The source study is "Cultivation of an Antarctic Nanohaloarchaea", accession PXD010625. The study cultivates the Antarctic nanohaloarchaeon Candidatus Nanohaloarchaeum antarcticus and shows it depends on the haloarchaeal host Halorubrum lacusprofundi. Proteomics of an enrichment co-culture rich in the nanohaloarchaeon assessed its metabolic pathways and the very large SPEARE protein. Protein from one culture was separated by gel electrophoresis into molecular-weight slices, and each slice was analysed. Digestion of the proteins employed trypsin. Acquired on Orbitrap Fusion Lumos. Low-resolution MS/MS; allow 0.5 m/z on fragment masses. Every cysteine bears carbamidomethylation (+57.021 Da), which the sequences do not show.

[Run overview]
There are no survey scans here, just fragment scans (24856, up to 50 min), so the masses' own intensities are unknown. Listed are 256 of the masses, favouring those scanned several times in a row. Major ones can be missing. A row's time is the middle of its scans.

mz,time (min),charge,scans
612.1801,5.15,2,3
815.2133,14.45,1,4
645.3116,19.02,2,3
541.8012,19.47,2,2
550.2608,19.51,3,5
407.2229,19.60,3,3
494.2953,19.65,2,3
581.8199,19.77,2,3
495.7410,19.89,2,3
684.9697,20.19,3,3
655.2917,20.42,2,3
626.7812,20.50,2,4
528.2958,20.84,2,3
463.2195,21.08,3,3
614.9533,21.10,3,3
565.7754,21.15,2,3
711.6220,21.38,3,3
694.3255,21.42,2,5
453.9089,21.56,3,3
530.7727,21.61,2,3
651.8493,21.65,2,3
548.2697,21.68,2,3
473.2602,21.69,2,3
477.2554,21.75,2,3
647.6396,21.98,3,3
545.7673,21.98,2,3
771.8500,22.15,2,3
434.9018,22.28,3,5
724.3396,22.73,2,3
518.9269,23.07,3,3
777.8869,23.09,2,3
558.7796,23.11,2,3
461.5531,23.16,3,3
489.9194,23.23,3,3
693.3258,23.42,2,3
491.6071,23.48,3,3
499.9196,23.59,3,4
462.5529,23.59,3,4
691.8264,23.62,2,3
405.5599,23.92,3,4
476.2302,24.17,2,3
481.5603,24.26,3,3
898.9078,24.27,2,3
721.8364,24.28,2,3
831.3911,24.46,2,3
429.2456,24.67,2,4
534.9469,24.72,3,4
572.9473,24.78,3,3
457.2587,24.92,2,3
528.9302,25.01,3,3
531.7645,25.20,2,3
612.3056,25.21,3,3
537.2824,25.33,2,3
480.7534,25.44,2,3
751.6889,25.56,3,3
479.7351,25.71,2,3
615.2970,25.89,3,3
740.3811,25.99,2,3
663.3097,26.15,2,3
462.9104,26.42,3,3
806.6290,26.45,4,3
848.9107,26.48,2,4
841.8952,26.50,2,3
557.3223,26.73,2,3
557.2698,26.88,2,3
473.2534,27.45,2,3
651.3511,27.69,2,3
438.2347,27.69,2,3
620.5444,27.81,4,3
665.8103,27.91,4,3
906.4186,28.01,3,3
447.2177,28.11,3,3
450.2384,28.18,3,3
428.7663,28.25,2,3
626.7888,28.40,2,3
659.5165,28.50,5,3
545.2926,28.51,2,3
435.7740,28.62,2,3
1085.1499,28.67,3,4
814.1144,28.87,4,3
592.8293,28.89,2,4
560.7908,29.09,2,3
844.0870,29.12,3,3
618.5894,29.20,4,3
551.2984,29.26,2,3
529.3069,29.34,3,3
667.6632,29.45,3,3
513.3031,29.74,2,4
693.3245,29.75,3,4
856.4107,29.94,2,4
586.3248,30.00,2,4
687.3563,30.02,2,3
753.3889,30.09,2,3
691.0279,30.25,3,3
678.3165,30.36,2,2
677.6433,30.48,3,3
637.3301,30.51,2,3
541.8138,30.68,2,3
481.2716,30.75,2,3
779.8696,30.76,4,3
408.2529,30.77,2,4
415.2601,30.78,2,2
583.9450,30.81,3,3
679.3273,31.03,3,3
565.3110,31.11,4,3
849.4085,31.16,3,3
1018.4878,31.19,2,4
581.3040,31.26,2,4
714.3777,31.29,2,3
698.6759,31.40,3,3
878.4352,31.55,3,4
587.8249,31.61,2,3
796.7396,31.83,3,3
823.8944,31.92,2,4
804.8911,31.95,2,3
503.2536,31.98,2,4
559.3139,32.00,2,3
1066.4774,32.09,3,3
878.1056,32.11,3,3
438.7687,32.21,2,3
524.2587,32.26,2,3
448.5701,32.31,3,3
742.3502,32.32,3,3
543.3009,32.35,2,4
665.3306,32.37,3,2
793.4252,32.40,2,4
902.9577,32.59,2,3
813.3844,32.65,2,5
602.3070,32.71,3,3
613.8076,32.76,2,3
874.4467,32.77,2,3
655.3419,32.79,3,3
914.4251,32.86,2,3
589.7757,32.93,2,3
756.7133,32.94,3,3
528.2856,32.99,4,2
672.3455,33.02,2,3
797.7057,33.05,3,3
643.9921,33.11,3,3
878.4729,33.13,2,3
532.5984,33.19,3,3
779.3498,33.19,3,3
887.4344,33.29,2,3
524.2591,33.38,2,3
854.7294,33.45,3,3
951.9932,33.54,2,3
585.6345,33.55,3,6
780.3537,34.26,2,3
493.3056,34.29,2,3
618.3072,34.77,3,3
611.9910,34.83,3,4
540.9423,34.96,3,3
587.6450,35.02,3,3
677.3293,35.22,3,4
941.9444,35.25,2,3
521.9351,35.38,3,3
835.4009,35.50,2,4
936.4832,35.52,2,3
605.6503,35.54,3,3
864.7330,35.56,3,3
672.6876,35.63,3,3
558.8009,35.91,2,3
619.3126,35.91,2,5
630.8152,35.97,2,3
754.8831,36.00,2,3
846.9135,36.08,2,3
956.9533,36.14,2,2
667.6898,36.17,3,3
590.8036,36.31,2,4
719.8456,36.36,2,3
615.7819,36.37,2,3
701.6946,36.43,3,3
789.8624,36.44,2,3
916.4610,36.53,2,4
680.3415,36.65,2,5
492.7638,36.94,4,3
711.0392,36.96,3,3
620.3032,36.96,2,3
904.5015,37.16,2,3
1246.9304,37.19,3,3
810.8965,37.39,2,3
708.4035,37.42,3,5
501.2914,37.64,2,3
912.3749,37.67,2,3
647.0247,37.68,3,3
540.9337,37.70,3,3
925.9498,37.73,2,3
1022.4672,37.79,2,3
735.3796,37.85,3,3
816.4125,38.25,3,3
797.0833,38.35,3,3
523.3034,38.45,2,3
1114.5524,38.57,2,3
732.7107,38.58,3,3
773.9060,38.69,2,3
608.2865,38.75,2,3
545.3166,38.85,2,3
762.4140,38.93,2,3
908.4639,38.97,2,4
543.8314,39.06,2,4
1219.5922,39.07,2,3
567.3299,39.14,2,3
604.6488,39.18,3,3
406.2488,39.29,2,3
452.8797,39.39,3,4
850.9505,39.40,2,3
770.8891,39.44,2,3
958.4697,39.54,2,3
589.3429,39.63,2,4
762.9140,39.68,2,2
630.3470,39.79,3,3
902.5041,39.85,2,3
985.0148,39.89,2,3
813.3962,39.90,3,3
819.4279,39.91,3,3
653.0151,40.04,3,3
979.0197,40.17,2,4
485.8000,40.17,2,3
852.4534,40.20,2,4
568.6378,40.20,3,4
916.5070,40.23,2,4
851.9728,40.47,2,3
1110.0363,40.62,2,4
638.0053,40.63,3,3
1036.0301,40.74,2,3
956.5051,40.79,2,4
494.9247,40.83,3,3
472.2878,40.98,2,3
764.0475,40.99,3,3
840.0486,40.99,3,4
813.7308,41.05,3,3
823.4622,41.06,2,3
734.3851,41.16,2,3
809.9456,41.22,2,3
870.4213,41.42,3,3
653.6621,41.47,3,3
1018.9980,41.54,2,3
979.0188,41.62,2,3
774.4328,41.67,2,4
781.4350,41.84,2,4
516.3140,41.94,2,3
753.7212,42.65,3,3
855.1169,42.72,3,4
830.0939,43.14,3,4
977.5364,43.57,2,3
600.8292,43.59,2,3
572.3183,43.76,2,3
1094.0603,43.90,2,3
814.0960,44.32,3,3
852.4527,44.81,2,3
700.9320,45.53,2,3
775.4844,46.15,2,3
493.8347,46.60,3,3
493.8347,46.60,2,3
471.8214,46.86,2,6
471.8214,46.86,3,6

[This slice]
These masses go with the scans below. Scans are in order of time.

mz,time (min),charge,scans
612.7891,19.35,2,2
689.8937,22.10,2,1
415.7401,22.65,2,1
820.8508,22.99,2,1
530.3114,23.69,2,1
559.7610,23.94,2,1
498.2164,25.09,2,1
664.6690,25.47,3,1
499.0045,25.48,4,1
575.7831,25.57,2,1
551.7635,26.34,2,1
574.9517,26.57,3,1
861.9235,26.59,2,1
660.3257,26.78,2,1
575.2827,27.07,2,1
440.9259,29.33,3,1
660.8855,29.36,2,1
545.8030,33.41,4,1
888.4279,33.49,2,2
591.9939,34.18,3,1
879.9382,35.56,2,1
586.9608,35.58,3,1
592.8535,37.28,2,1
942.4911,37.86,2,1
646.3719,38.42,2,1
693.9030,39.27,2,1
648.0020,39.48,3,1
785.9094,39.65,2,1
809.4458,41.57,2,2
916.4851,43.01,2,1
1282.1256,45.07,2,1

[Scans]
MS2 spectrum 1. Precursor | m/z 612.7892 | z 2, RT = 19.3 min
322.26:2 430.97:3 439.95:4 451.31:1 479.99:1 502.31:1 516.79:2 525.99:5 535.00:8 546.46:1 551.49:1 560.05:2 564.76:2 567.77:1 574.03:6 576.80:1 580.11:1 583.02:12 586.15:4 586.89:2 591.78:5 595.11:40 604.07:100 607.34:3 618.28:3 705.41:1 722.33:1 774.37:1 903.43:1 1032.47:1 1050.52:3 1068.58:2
Identified fragments:
  322.26 y(2) +FR
  451.31 y(3) +E
  607.34 y(4) +R
  439.95 y(6)²⁺ +RD
  618.28 b(6)
  774.37 b(7) +R
  903.43 b(8) +E
  430.97 y(6)-H2O²⁺
  604.07 p-H2O²⁺
Best hit: SSGDRDREFR
Assignment confidence: probable

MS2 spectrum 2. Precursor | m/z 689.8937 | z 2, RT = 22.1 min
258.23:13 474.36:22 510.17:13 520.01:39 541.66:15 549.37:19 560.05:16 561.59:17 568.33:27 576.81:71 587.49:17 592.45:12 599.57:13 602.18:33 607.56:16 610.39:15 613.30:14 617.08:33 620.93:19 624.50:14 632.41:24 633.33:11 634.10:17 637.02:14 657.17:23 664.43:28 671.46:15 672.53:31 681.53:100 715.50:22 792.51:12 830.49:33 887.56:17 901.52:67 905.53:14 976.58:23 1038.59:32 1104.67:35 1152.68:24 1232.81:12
Identified fragments:
  474.36 y(4)
  587.49 y(5) +L
  715.50 y(6) +K
  830.49 y(7) +D
  901.52 y(8) +A
  1038.59 y(9) +H
  520.01 y(9)²⁺
  1152.68 y(10) +N
  576.81 y(10)²⁺
  549.37 b(5)
  664.43 b(6) +D
  792.51 b(7) +K
  905.53 b(8) +L
  976.58 b(9) +A
  1104.67 b(10) +Q
  1232.81 b(11) +Q
  617.08 b(11)²⁺
  258.23 y(2)-NH3
  624.50 y(11)-H2O²⁺
  887.56 b(8)-H2O
Best hit: LLNHADKLAQQK
Assignment confidence: secure

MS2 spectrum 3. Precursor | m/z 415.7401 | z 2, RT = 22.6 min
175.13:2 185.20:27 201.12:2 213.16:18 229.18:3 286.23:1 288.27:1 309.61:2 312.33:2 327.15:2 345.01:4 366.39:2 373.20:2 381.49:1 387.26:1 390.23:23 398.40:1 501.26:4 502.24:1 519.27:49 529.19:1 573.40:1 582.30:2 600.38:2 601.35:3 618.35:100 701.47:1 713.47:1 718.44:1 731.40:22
Identified fragments:
  175.13 y(1) +R
  390.23 y(4) +GSA
  519.27 y(5) +E
  618.35 y(6) +V
  731.40 y(7) +L
  213.16 b(2) +VL
  229.18 y(2)-NH3
  501.26 y(5)-H2O
  601.35 y(6)-NH3
  185.20 a(2)
Best hit: VLVEGSAR
Assignment confidence: secure

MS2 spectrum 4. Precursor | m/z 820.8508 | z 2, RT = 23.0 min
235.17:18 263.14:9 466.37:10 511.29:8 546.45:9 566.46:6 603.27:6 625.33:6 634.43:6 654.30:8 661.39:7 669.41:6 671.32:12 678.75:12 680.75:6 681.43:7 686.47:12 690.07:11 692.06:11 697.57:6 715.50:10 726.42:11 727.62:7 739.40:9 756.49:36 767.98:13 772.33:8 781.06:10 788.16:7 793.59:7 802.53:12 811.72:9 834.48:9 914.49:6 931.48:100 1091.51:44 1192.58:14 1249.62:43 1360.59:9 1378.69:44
Identified fragments:
  511.29 y(5)
  671.32 y(6) +C
  834.48 y(7) +Y
  931.48 y(8) +P
  466.37 y(8)²⁺
  1091.51 y(9) +C
  546.45 y(9)²⁺
  1192.58 y(10) +T
  1249.62 y(11) +G
  625.33 y(11)²⁺
  1378.69 y(12) +E
  690.07 y(12)²⁺
  739.40 y(13)²⁺ +V
  263.14 b(2) +YV
  654.30 y(6)-NH3
  914.49 y(8)-NH3
  1360.59 y(12)-H2O
  680.75 y(12)-H2O²⁺
  235.17 a(2)
  811.72 p-H2O²⁺
Best hit: YVEGTCPYCGAHAR
Assignment confidence: secure

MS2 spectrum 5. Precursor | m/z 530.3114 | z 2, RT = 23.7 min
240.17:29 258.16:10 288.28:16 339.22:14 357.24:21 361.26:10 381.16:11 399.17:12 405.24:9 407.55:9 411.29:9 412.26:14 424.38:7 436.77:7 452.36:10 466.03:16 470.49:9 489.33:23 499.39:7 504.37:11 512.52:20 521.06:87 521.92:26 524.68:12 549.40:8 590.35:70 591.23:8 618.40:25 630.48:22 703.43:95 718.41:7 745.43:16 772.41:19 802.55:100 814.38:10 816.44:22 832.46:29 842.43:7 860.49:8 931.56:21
Identified fragments:
  489.33 y(4)
  590.35 y(5) +T
  703.43 y(6) +I
  802.55 y(7) +V
  466.03 y(8)²⁺ +K
  258.16 b(2) +EK
  357.24 b(3) +V
  240.17 b(2)-H2O
  339.22 b(3)-H2O
  452.36 b(4)-H2O
  521.06 p-H2O²⁺
  591.23 y(5) iso1
Best hit: EKVITSLNR
Assignment confidence: probable

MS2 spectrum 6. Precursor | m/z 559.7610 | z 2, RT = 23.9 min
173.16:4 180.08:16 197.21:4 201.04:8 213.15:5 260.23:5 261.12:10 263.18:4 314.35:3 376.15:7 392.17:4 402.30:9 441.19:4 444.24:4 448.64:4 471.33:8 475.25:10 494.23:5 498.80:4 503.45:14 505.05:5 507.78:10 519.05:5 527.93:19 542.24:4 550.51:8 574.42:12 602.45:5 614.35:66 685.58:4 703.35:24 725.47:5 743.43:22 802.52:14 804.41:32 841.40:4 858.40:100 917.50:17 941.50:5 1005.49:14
Identified fragments:
  402.30 y(3) +NIR
  614.35 y(5) +PD
  743.43 y(6) +E
  858.40 y(7) +D
  1005.49 y(8) +M[Oxidation]
  503.45 y(8)²⁺
  261.12 b(2) +LM[Oxidation]
  376.15 b(3) +D
  602.45 b(5) +EP
  725.47 y(6)-H2O
  841.40 y(7)-NH3
  494.23 y(8)-H2O²⁺
Best hit: LM[Oxidation]DEPDNIR
Assignment confidence: secure

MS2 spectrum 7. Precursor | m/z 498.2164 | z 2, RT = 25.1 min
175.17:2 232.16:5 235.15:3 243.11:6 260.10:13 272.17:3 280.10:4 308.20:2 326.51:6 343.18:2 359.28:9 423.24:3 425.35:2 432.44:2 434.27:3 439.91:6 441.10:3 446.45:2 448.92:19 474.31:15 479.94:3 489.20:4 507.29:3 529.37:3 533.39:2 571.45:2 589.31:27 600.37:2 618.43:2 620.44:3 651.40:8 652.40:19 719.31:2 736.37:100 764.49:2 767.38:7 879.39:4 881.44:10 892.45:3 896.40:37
Identified fragments:
  175.17 y(1) +R
  272.17 y(2) +P
  359.28 y(3) +S
  474.31 y(4) +D
  589.31 y(5) +D
  736.37 y(6) +F
  896.40 y(7) +C
  448.92 y(7)²⁺
  260.10 b(2) +VC
  719.31 y(6)-NH3
  879.39 y(7)-NH3
  232.16 a(2)
  489.20 p-H2O²⁺
Best hit: VCFDDSPR
Assignment confidence: secure

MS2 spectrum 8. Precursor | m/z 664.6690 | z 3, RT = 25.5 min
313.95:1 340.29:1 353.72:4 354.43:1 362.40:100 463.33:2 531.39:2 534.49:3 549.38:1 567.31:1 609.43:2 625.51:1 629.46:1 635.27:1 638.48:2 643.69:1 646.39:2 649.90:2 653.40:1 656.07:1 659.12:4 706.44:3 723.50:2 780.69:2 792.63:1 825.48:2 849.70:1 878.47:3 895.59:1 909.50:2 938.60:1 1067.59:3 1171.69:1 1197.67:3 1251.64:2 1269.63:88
Identified fragments:
  362.40 y(6)²⁺
  1067.59 b(8)
  1269.63 b(10) +SD
  706.44 y(6)-NH3
  1251.64 b(10)-H2O
  659.12 p-H2O³⁺
Best hit: LYDRNYIESDPPRPTR
Assignment confidence: probable

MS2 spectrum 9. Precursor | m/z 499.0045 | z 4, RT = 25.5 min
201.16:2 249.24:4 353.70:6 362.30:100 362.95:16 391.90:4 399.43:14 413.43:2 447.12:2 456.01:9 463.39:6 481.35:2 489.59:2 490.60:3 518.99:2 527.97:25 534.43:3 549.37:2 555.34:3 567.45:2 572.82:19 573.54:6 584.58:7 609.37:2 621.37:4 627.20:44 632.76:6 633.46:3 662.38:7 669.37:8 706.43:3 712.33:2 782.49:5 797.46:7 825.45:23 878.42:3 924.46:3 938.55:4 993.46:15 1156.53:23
Identified fragments:
  362.30 y(6)²⁺
  463.39 y(8)²⁺ +SD
  527.97 y(9)²⁺ +E
  584.58 y(10)²⁺ +I
  572.82 y(14)³⁺
  627.20 y(15)³⁺ +Y
  662.38 b(5)
  825.45 b(6) +Y
  413.43 b(6)²⁺
  938.55 b(7) +I
  706.43 y(6)-NH3
  518.99 y(9)-H2O²⁺
  249.24 a(2)
  797.46 a(6)
Best hit: LYDRNYIESDPPRPTR as its M+1 isotope
Assignment confidence: secure

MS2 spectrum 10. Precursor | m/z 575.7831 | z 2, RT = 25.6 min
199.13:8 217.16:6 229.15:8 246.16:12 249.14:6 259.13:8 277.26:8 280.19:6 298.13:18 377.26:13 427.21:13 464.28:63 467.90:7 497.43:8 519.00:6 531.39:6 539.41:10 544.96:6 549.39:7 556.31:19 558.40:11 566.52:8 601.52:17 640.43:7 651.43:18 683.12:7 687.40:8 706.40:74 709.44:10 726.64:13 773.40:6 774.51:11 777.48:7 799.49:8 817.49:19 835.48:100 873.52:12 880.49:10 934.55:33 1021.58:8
Identified fragments:
  377.26 y(3) +TTR
  464.28 y(4) +S
  706.40 y(6) +EL
  835.48 y(7) +E
  934.55 y(8) +V
  467.90 y(8)²⁺
  1021.58 y(9) +S
  217.16 b(2) +ES
  687.40 b(6)
  774.51 b(7) +S
  259.13 y(2)-NH3
  280.19 y(5)-H2O²⁺
  817.49 y(7)-H2O
  199.13 b(2)-H2O
  298.13 b(3)-H2O
  427.21 b(4)-H2O
  556.31 b(5)-H2O
Best hit: ESVEELSTTR
Assignment confidence: secure

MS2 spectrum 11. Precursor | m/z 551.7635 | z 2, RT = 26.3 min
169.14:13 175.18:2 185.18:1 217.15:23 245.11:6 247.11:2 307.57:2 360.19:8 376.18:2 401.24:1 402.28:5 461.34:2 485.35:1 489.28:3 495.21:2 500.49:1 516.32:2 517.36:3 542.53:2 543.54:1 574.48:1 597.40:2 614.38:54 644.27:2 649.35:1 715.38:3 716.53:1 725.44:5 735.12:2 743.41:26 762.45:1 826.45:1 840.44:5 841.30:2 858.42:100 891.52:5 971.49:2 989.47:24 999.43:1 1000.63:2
Against scan 6, the neutral mass is about 15.99 Da lighter. Shared peaks include scan 6's y(3), y(5), y(6) and y(7). Shifted by that mass: that scan's b(2) to 245.11, b(3) to 360.19, y(8) to 989.47.
Identified fragments:
  175.18 y(1) +R
  402.28 y(3) +NI
  517.36 y(4) +D
  614.38 y(5) +P
  743.41 y(6) +E
  858.42 y(7) +D
  989.47 y(8) +M
  245.11 b(2) +LM
  360.19 b(3) +D
  489.28 b(4) +E
  597.40 y(5)-NH3
  725.44 y(6)-H2O
  840.44 y(7)-H2O
  217.15 a(2)
  841.30 y(7)-H2O iso1
Best hit: LMDEPDNIR
Assignment confidence: secure

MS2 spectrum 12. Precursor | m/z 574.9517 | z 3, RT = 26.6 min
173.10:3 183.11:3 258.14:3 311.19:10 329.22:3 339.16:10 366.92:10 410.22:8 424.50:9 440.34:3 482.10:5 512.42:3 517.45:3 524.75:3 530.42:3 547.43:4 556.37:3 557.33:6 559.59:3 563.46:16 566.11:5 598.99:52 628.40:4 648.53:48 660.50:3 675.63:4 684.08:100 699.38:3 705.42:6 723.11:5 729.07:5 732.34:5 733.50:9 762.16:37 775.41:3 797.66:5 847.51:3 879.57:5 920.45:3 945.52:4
Identified fragments:
  732.34 y(7)
  366.92 y(7)²⁺
  847.51 y(8) +D
  424.50 y(8)²⁺
  563.46 y(10)²⁺ +YD
  598.99 y(11)²⁺ +A
  648.53 y(12)²⁺ +V
  684.08 y(13)²⁺ +A
  733.50 y(14)²⁺ +V
  762.16 y(15)²⁺ +G
  797.66 y(16)²⁺ +A
  258.14 b(3) +EAG
  628.40 y(6)-NH3
  183.11 b(2)-H2O
  339.16 b(4)-H2O
  410.22 b(5)-H2O
  173.10 a(2)
Best hit: EAGVAVAYDDSGSIGRR
Assignment confidence: secure

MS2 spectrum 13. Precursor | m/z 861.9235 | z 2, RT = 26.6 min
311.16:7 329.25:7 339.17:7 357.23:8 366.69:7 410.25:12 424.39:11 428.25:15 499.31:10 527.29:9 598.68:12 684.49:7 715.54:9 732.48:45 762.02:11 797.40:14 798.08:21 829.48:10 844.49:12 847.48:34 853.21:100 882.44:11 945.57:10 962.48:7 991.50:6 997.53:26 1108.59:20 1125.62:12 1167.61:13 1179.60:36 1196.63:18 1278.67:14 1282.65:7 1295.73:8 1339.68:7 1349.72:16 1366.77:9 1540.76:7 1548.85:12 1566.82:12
The same neutral mass as scan 12, at another charge and at about the same time. Recurring here: that scan's y(7), y(8), y(8)²⁺, y(15)²⁺ and y(16)²⁺.
Identified fragments:
  732.48 y(7)
  847.48 y(8) +D
  424.39 y(8)²⁺
  962.48 y(9) +D
  1125.62 y(10) +Y
  1196.63 y(11) +A
  1295.73 y(12) +V
  1366.77 y(13) +A
  762.02 y(15)²⁺ +GV
  797.40 y(16)²⁺ +A
  357.23 b(4)
  428.25 b(5) +A
  527.29 b(6) +V
  991.50 b(10)
  1548.85 b(16)
  715.54 y(7)-NH3
  829.48 y(8)-H2O
  945.57 y(9)-NH3
  1108.59 y(10)-NH3
  1179.60 y(11)-NH3
  1278.67 y(12)-NH3
  1349.72 y(13)-NH3
  339.17 b(4)-H2O
  410.25 b(5)-H2O
  329.25 a(4)
  499.31 a(6)
  853.21 p-H2O²⁺
Best hit: EAGVAVAYDDSGSIGRR
Assignment confidence: secure

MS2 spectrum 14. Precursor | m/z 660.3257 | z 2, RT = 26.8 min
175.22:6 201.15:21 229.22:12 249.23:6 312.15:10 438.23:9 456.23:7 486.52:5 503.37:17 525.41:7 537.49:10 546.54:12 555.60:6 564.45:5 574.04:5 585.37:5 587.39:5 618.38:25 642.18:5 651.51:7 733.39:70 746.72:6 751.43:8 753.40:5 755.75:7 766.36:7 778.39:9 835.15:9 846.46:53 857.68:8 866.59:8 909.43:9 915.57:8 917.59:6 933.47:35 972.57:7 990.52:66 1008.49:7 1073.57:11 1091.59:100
Identified fragments:
  175.22 y(1) +R
  503.37 y(4) +SQL
  618.38 y(5) +D
  733.39 y(6) +D
  846.46 y(7) +L
  933.47 y(8) +S
  990.52 y(9) +G
  1091.59 y(10) +T
  546.54 y(10)²⁺
  229.22 b(2) +EV
  587.39 b(6)
  915.57 y(8)-H2O
  972.57 y(9)-H2O
  1073.57 y(10)-H2O
  537.49 y(10)-H2O²⁺
  312.15 b(3)-H2O
  456.23 b(5)-H2O
  201.15 a(2)
  651.51 p-H2O²⁺
Best hit: EVTGSLDDSQLR
Assignment confidence: secure

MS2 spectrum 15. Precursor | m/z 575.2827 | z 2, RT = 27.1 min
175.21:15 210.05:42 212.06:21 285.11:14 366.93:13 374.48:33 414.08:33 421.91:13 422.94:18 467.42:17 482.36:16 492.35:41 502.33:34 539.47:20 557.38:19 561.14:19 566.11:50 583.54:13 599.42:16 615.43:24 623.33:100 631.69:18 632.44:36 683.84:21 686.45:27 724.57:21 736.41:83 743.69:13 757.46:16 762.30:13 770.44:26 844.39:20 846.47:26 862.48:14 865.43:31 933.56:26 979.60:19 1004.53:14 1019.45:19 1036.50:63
Identified fragments:
  175.21 y(1) +R
  492.35 y(4) +TTD
  623.33 y(5) +M
  736.41 y(6) +L
  865.43 y(7) +E
  979.60 y(8) +N
  1036.50 y(9) +G
  285.11 b(3) +LGN
  414.08 b(4) +E
  1019.45 y(9)-NH3
  566.11 p-H2O²⁺
Best hit: LGNELMTTDR
Assignment confidence: secure

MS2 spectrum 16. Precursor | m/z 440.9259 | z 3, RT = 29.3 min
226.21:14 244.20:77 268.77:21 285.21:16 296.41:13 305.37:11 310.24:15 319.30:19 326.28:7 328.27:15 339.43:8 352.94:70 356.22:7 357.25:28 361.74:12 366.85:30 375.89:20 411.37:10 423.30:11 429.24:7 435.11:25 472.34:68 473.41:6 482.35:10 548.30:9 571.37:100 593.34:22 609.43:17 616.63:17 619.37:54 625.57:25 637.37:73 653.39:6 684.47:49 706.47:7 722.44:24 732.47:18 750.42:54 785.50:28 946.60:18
Identified fragments:
  244.20 y(2) +PK
  357.25 y(3) +L
  472.34 y(4) +D
  571.37 y(5) +V
  684.47 y(6) +L
  785.50 y(7) +T
  625.57 y(12)²⁺
  285.21 b(3) +AGR
  268.77 b(6)²⁺ +PGP
  637.37 b(7) +T
  319.30 b(7)²⁺
  750.42 b(8) +L
  375.89 b(8)²⁺
  226.21 y(2)-H2O
  619.37 b(7)-H2O
  310.24 b(7)-H2O²⁺
  732.47 b(8)-H2O
  366.85 b(8)-H2O²⁺
  435.11 p-H2O³⁺
  473.41 y(4) iso1
Best hit: AGRPGPTLVDLPK
Assignment confidence: secure

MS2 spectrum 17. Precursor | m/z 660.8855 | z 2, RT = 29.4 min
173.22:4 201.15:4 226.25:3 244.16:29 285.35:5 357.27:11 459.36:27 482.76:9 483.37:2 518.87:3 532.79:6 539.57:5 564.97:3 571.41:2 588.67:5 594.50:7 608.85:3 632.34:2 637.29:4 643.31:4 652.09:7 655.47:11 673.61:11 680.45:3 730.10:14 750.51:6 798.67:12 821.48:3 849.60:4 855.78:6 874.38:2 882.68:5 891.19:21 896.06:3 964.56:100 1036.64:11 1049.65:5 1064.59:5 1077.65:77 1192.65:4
Same neutral mass as scan 16, in a different charge state and at about the same time. The peaks in common include scan 16's b(3), b(7), b(8), y(2), y(3) and y(5).
Identified fragments:
  244.16 y(2) +PK
  357.27 y(3) +L
  571.41 y(5) +VD
  882.68 y(8) +PTL
  1036.64 y(10) +PG
  518.87 y(10)²⁺
  1192.65 y(11) +R
  285.35 b(3) +AGR
  637.29 b(7)
  750.51 b(8) +L
  849.60 b(9) +V
  964.56 b(10) +D
  482.76 b(10)²⁺
  1077.65 b(11) +L
  226.25 y(2)-H2O
  821.48 a(9)
  1049.65 a(11)
  652.09 p-H2O²⁺
Best hit: AGRPGPTLVDLPK
Assignment confidence: secure

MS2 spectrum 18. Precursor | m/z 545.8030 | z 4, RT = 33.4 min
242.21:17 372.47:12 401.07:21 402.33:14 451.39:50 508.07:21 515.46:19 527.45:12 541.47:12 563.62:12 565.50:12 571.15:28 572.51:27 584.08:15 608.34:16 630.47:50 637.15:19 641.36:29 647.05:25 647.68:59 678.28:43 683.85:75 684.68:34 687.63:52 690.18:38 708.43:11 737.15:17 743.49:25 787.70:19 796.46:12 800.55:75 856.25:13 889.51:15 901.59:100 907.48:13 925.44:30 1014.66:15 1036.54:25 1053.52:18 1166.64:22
Identified fragments:
  402.33 y(3) +VKR
  515.46 y(4) +I
  630.47 y(5) +D
  743.49 y(6) +L
  372.47 y(6)²⁺
  800.55 y(7) +G
  401.07 y(7)²⁺
  901.59 y(8) +T
  451.39 y(8)²⁺
  1014.66 y(9) +I
  508.07 y(9)²⁺
  572.51 y(10)²⁺ +Q[Deamidated]
  637.15 y(11)²⁺ +E
  687.63 y(12)²⁺ +T
  737.15 y(13)²⁺ +V
  787.70 y(14)²⁺ +T
  856.25 y(15)²⁺ +H
  571.15 y(15)³⁺
  647.05 y(17)³⁺ +VE
  242.21 b(2) +IQ
  708.43 b(6)
  1166.64 b(10)
  584.08 b(10)²⁺
  563.62 y(10)-H2O²⁺
  541.47 p-H2O⁴⁺
Best hit: IQVEHTVTEQ[Deamidated]ITGLDIVKR
Assignment confidence: secure

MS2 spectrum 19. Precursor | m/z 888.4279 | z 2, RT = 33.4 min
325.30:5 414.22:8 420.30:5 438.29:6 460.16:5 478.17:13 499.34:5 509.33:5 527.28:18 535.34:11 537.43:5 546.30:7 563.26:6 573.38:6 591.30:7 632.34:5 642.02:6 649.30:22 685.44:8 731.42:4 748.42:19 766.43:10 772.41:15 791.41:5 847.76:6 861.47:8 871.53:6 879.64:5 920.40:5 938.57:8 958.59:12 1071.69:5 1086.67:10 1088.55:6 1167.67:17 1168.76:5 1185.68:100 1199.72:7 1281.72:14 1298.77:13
Identified fragments:
  420.30 y(4)
  535.34 y(5) +N[Deamidated]
  649.30 y(6) +N
  748.42 y(7) +V
  861.47 y(8) +L
  1088.55 y(10) +NL
  1185.68 y(11) +P
  1298.77 y(12) +I
  478.17 b(5)
  591.30 b(6) +I
  632.34 y(6)-NH3
  731.42 y(7)-NH3
  1071.69 y(10)-NH3
  1167.67 y(11)-H2O
  1281.72 y(12)-NH3
  460.16 b(5)-H2O
  573.38 b(6)-H2O
  563.26 a(6)
  879.64 p-H2O²⁺
  1168.76 y(11)-H2O iso1
Best hit: GSDAM[Oxidation]IPNLLVNN[Deamidated]GDTK
Assignment confidence: probable

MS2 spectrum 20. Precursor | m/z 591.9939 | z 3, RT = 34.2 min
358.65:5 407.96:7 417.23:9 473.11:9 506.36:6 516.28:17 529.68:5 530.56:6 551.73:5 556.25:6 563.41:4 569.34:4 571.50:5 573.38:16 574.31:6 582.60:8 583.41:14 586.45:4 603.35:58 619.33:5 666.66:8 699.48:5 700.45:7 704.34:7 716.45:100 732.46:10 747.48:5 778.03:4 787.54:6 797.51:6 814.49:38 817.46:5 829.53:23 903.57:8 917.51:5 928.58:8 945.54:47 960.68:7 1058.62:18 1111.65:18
Identified fragments:
  417.23 y(3) +NQR
  516.28 y(4) +V
  603.35 y(5) +S
  716.45 y(6) +I
  829.53 y(7) +I
  960.68 y(8) +M
  619.33 y(10)²⁺ +YN
  700.45 b(6)
  814.49 b(7) +N
  407.96 b(7)²⁺
  945.54 b(8) +M
  473.11 b(8)²⁺
  1058.62 b(9) +I
  699.48 y(6)-NH3
Best hit: KIPTPYNMIISVNQR
Assignment confidence: secure

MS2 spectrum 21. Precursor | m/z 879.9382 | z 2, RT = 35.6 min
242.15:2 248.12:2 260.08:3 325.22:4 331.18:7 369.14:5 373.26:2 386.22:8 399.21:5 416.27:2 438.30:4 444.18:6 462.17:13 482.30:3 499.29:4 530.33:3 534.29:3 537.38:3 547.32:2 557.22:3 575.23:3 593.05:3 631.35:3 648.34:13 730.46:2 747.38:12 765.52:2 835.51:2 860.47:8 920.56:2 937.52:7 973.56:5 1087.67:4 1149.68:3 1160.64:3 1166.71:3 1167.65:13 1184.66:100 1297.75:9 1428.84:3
Identified fragments:
  248.12 y(2) +TK
  534.29 y(5) +NGD
  648.34 y(6) +N
  747.38 y(7) +V
  860.47 y(8) +L
  973.56 y(9) +L
  1087.67 y(10) +N
  1184.66 y(11) +P
  593.05 y(11)²⁺
  1297.75 y(12) +I
  1428.84 y(13) +M
  260.08 b(3) +GSD
  331.18 b(4) +A
  462.17 b(5) +M
  575.23 b(6) +I
  631.35 y(6)-NH3
  730.46 y(7)-NH3
  1166.71 y(11)-H2O
  1167.65 y(11)-NH3
  242.15 b(3)-H2O
  444.18 b(5)-H2O
  557.22 b(6)-H2O
  547.32 a(6)
Best hit: GSDAMIPNLLVNNGDTK
Assignment confidence: secure

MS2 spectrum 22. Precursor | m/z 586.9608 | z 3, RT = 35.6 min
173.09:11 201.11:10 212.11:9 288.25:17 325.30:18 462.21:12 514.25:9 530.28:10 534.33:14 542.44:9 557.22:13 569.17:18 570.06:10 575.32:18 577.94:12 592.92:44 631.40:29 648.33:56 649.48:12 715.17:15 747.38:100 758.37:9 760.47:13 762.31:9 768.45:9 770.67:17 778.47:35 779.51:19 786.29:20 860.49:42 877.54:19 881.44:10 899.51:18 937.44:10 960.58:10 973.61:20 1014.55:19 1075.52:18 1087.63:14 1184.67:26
The same neutral mass as scan 21, at another charge and at about the same time. Recurring here: scan 21's y(5), y(6), y(7), y(8), y(9), y(10), y(11) and y(11)²⁺.
Identified fragments:
  534.33 y(5)
  648.33 y(6) +N
  747.38 y(7) +V
  860.49 y(8) +L
  973.61 y(9) +L
  1087.63 y(10) +N
  1184.67 y(11) +P
  592.92 y(11)²⁺
  715.17 y(13)²⁺ +MI
  462.21 b(5)
  575.32 b(6) +I
  786.29 b(8) +PN
  899.51 b(9) +L
  631.40 y(6)-NH3
  557.22 b(6)-H2O
  881.44 b(9)-H2O
Best hit: GSDAMIPNLLVNNGDTK
Assignment confidence: secure

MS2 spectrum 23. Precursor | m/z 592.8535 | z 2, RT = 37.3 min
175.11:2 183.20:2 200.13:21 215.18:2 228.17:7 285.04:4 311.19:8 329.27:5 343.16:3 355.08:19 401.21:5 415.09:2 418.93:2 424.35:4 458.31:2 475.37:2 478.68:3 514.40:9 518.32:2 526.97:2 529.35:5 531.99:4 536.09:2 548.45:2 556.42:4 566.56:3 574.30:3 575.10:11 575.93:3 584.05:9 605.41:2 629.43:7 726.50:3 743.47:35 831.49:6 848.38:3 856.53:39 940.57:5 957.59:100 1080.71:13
Identified fragments:
  175.11 y(1) +R
  401.21 y(3) +LI
  514.40 y(4) +I
  629.43 y(5) +D
  743.47 y(6) +N
  856.53 y(7) +I
  957.59 y(8) +T
  536.09 y(9)²⁺ +L
  228.17 b(2) +NL
  329.27 b(3) +T
  556.42 b(5) +IN
  726.50 y(6)-NH3
  940.57 y(8)-NH3
  311.19 b(3)-H2O
  424.35 b(4)-H2O
  200.13 a(2)
  584.05 p-H2O²⁺
Best hit: NLTINDILIR
Assignment confidence: secure

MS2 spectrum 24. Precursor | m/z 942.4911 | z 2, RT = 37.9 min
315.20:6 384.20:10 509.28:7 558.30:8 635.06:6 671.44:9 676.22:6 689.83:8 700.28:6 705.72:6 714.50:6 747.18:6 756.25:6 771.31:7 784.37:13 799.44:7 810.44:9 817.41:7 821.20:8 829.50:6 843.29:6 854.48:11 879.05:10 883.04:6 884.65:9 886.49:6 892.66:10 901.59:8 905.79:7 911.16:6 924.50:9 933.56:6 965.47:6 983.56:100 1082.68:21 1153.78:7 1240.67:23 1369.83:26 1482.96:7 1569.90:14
Identified fragments:
  558.30 y(4)
  671.44 y(5) +L
  829.50 y(7) +SA
  886.49 y(8) +G
  983.56 y(9) +P
  1082.68 y(10) +V
  1153.78 y(11) +A
  1240.67 y(12) +S
  1369.83 y(13) +E
  1482.96 y(14) +I
  1569.90 y(15) +S
  315.20 b(3) +NSL
  901.59 b(9)
  965.47 y(9)-H2O
  384.20 b(4)-H2O
  714.50 b(7)-NH3
  784.37 b(8)-H2O
  884.65 b(9)-NH3
  933.56 p-H2O²⁺
Best hit: NSLSIESAVPGSALTYFK
Assignment confidence: secure

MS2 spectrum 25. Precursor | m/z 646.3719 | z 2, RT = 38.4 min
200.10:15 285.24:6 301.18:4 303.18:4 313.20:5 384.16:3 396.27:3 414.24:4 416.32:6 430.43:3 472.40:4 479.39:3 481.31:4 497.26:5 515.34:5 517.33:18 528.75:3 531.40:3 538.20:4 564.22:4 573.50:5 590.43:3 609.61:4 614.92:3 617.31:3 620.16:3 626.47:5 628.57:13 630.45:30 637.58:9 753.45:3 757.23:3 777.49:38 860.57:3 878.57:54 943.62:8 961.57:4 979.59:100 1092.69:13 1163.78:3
Identified fragments:
  303.18 y(3) +AGR
  416.32 y(4) +L
  517.33 y(5) +T
  630.45 y(6) +I
  777.49 y(7) +F
  878.57 y(8) +T
  979.59 y(9) +T
  1092.69 y(10) +L
  1163.78 y(11) +A
  200.10 b(3) +GAA
  313.20 b(4) +L
  414.24 b(5) +T
  515.34 b(6) +T
  860.57 y(8)-H2O
  481.31 y(9)-H2O²⁺
  396.27 b(5)-H2O
  497.26 b(6)-H2O
  637.58 p-H2O²⁺
Best hit: GAALTTFITLAGR
Assignment confidence: secure

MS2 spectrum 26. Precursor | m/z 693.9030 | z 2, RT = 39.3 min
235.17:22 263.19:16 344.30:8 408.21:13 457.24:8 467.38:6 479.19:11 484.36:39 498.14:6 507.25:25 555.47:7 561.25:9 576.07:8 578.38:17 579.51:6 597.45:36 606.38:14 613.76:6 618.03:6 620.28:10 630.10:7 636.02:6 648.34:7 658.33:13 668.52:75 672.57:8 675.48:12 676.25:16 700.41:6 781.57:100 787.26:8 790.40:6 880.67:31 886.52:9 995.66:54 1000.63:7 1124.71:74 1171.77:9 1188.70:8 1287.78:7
Identified fragments:
  484.36 y(4)
  597.45 y(5) +I
  668.52 y(6) +A
  781.57 y(7) +L
  880.67 y(8) +V
  995.66 y(9) +D
  1124.71 y(10) +E
  1287.78 y(11) +Y
  263.19 b(2) +VY
  507.25 b(4) +ED
  606.38 b(5) +V
  790.40 b(7) +LA
  1000.63 b(9) +IP
  467.38 y(4)-NH3
  886.52 b(8)-NH3
  235.17 a(2)
  479.19 a(4)
  578.38 a(5)
Best hit: VYEDVLAIPVLR
Assignment confidence: secure

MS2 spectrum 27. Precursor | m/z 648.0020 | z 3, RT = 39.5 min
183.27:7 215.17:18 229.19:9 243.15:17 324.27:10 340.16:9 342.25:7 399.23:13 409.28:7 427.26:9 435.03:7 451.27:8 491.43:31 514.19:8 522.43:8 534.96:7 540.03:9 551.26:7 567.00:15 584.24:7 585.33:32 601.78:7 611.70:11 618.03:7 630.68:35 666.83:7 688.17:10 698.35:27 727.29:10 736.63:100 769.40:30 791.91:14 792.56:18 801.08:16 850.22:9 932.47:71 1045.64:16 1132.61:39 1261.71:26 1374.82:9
Identified fragments:
  399.23 y(3) +HSR
  514.19 y(4) +D
  585.33 y(5) +A
  698.35 y(6) +I
  769.40 y(7) +A
  932.47 y(8) +Y
  1045.64 y(9) +I
  1132.61 y(10) +S
  567.00 y(10)²⁺
  1261.71 y(11) +E
  1374.82 y(12) +L
  688.17 y(12)²⁺
  736.63 y(13)²⁺ +P
  491.43 y(13)³⁺
  801.08 y(14)²⁺ +E
  850.22 y(15)²⁺ +V
  243.15 b(2) +EL
  342.25 b(3) +V
  727.29 y(13)-H2O²⁺
  791.91 y(14)-H2O²⁺
  324.27 b(3)-H2O
  551.26 b(5)-NH3
  215.17 a(2)
Best hit: ELVEPLESIYAIADHSR
Assignment confidence: secure

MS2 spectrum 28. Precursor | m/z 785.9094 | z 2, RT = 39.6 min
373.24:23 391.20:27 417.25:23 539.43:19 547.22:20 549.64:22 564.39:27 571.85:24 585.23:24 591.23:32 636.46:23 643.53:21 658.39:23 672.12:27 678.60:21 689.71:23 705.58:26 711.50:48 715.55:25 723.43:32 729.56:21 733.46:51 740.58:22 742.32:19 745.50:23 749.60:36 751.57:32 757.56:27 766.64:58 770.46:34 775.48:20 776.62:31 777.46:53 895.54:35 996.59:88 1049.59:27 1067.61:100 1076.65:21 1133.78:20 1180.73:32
Identified fragments:
  417.25 y(4)
  564.39 y(5) +F
  711.50 y(6) +F
  895.54 y(8) +LA
  996.59 y(9) +T
  1067.61 y(10) +A
  1180.73 y(11) +L
  591.23 y(11)²⁺
  391.20 b(4)
  1049.59 y(10)-H2O
  373.24 b(4)-H2O
  658.39 b(7)-H2O
  547.22 a(6)
  776.62 p-H2O²⁺
Best hit: SSDTLATLAFFGNVK
Assignment confidence: secure

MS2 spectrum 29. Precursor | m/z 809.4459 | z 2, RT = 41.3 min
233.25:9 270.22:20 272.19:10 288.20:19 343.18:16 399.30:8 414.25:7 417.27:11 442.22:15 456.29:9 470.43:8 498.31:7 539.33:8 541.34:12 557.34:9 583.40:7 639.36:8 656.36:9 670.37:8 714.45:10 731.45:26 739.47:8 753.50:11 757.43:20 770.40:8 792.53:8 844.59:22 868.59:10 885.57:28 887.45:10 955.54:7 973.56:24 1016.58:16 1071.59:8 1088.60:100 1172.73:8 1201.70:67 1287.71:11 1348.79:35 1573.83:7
Identified fragments:
  288.20 y(2) +IR
  731.45 y(6)
  844.59 y(7) +I
  973.56 y(8) +E
  1088.60 y(9) +D
  1201.70 y(10) +I
  1348.79 y(11) +F
  270.22 b(3) +GVL
  417.27 b(4) +F
  887.45 b(8)
  498.31 y(4)-H2O
  714.45 y(6)-NH3
  955.54 y(8)-H2O
  1071.59 y(9)-NH3
  399.30 b(4)-H2O
  757.43 b(7)-NH3
Best hit: GVLFIDEINTLDIR
Assignment confidence: secure

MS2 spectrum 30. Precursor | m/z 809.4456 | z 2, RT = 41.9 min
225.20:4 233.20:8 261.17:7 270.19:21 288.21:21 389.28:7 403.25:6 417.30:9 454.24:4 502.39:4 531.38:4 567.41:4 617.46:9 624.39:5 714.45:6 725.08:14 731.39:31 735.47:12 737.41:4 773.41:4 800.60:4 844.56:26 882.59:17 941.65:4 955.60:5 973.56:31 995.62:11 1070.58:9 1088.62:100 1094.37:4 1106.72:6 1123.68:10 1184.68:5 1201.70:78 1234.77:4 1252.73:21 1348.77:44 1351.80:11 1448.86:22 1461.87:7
The same precursor as scan 29. Recurring here: that scan's b(4), y(2), y(6), y(7), y(8), y(9), y(10) and y(11).
Identified fragments:
  288.21 y(2) +IR
  403.25 y(3) +D
  617.46 y(5) +TL
  731.39 y(6) +N
  844.56 y(7) +I
  973.56 y(8) +E
  1088.62 y(9) +D
  1201.70 y(10) +I
  1348.77 y(11) +F
  1461.87 y(12) +L
  270.19 b(3) +GVL
  417.30 b(4) +F
  714.45 y(6)-NH3
  955.60 y(8)-H2O
  1070.58 y(9)-H2O
  1184.68 y(10)-NH3
  389.28 a(4)
  502.39 a(5)
  800.60 p-H2O²⁺
Best hit: GVLFIDEINTLDIR
Assignment confidence: secure

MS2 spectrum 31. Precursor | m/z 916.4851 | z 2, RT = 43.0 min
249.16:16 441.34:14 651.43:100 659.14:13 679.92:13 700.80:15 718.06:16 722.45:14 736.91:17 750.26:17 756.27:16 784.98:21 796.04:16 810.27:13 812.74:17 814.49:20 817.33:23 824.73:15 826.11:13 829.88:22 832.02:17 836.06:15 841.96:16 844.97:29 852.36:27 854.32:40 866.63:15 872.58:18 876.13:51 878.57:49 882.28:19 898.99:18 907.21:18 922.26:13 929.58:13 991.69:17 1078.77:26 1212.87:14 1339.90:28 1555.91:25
Identified fragments:
  441.34 y(3) +FFK
  651.43 y(5) +PL
  878.57 y(8) +GAV
  991.69 y(9) +I
  1078.77 y(10) +S
  1339.90 y(13) +GGF
  1555.91 y(15) +SE
  826.11 y(16)-H2O²⁺
  249.16 a(2)
Best hit: YISEGGFSIGAVPLFFK
Assignment confidence: secure

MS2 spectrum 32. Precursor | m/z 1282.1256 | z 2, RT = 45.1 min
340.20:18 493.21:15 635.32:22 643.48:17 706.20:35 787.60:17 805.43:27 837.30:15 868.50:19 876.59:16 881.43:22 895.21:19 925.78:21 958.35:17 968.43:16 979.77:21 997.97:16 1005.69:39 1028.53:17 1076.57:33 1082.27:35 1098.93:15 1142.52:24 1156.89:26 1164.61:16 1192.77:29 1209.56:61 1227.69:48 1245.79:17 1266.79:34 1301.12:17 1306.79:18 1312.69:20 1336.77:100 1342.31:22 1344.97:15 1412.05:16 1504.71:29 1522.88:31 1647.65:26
Identified fragments: none
Best hit: unidentified

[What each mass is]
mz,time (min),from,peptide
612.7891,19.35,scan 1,SSGDRDREFR
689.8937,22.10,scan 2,LLNHADKLAQQK
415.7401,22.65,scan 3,VLVEGSAR
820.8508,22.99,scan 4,YVEGTCPYCGAHAR
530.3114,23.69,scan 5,EKVITSLNR
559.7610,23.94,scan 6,LM[Oxidation]DEPDNIR
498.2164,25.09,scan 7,VCFDDSPR
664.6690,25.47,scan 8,LYDRNYIESDPPRPTR
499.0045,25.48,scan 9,LYDRNYIESDPPRPTR as its M+1 isotope
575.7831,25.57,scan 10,ESVEELSTTR
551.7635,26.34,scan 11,LMDEPDNIR
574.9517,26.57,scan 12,EAGVAVAYDDSGSIGRR
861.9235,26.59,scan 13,EAGVAVAYDDSGSIGRR
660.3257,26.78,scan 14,EVTGSLDDSQLR
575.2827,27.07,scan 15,LGNELMTTDR
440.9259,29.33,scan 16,AGRPGPTLVDLPK
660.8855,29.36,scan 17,AGRPGPTLVDLPK
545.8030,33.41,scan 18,IQVEHTVTEQ[Deamidated]ITGLDIVKR
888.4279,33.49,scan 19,GSDAM[Oxidation]IPNLLVNN[Deamidated]GDTK
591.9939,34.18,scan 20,KIPTPYNMIISVNQR
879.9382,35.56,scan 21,GSDAMIPNLLVNNGDTK
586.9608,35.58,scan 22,GSDAMIPNLLVNNGDTK
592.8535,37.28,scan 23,NLTINDILIR
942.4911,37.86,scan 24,NSLSIESAVPGSALTYFK
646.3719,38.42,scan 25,GAALTTFITLAGR
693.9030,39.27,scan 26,VYEDVLAIPVLR
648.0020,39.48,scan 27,ELVEPLESIYAIADHSR
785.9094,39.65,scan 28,SSDTLATLAFFGNVK
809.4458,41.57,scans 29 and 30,GVLFIDEINTLDIR
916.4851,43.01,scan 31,YISEGGFSIGAVPLFFK
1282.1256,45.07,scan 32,unknown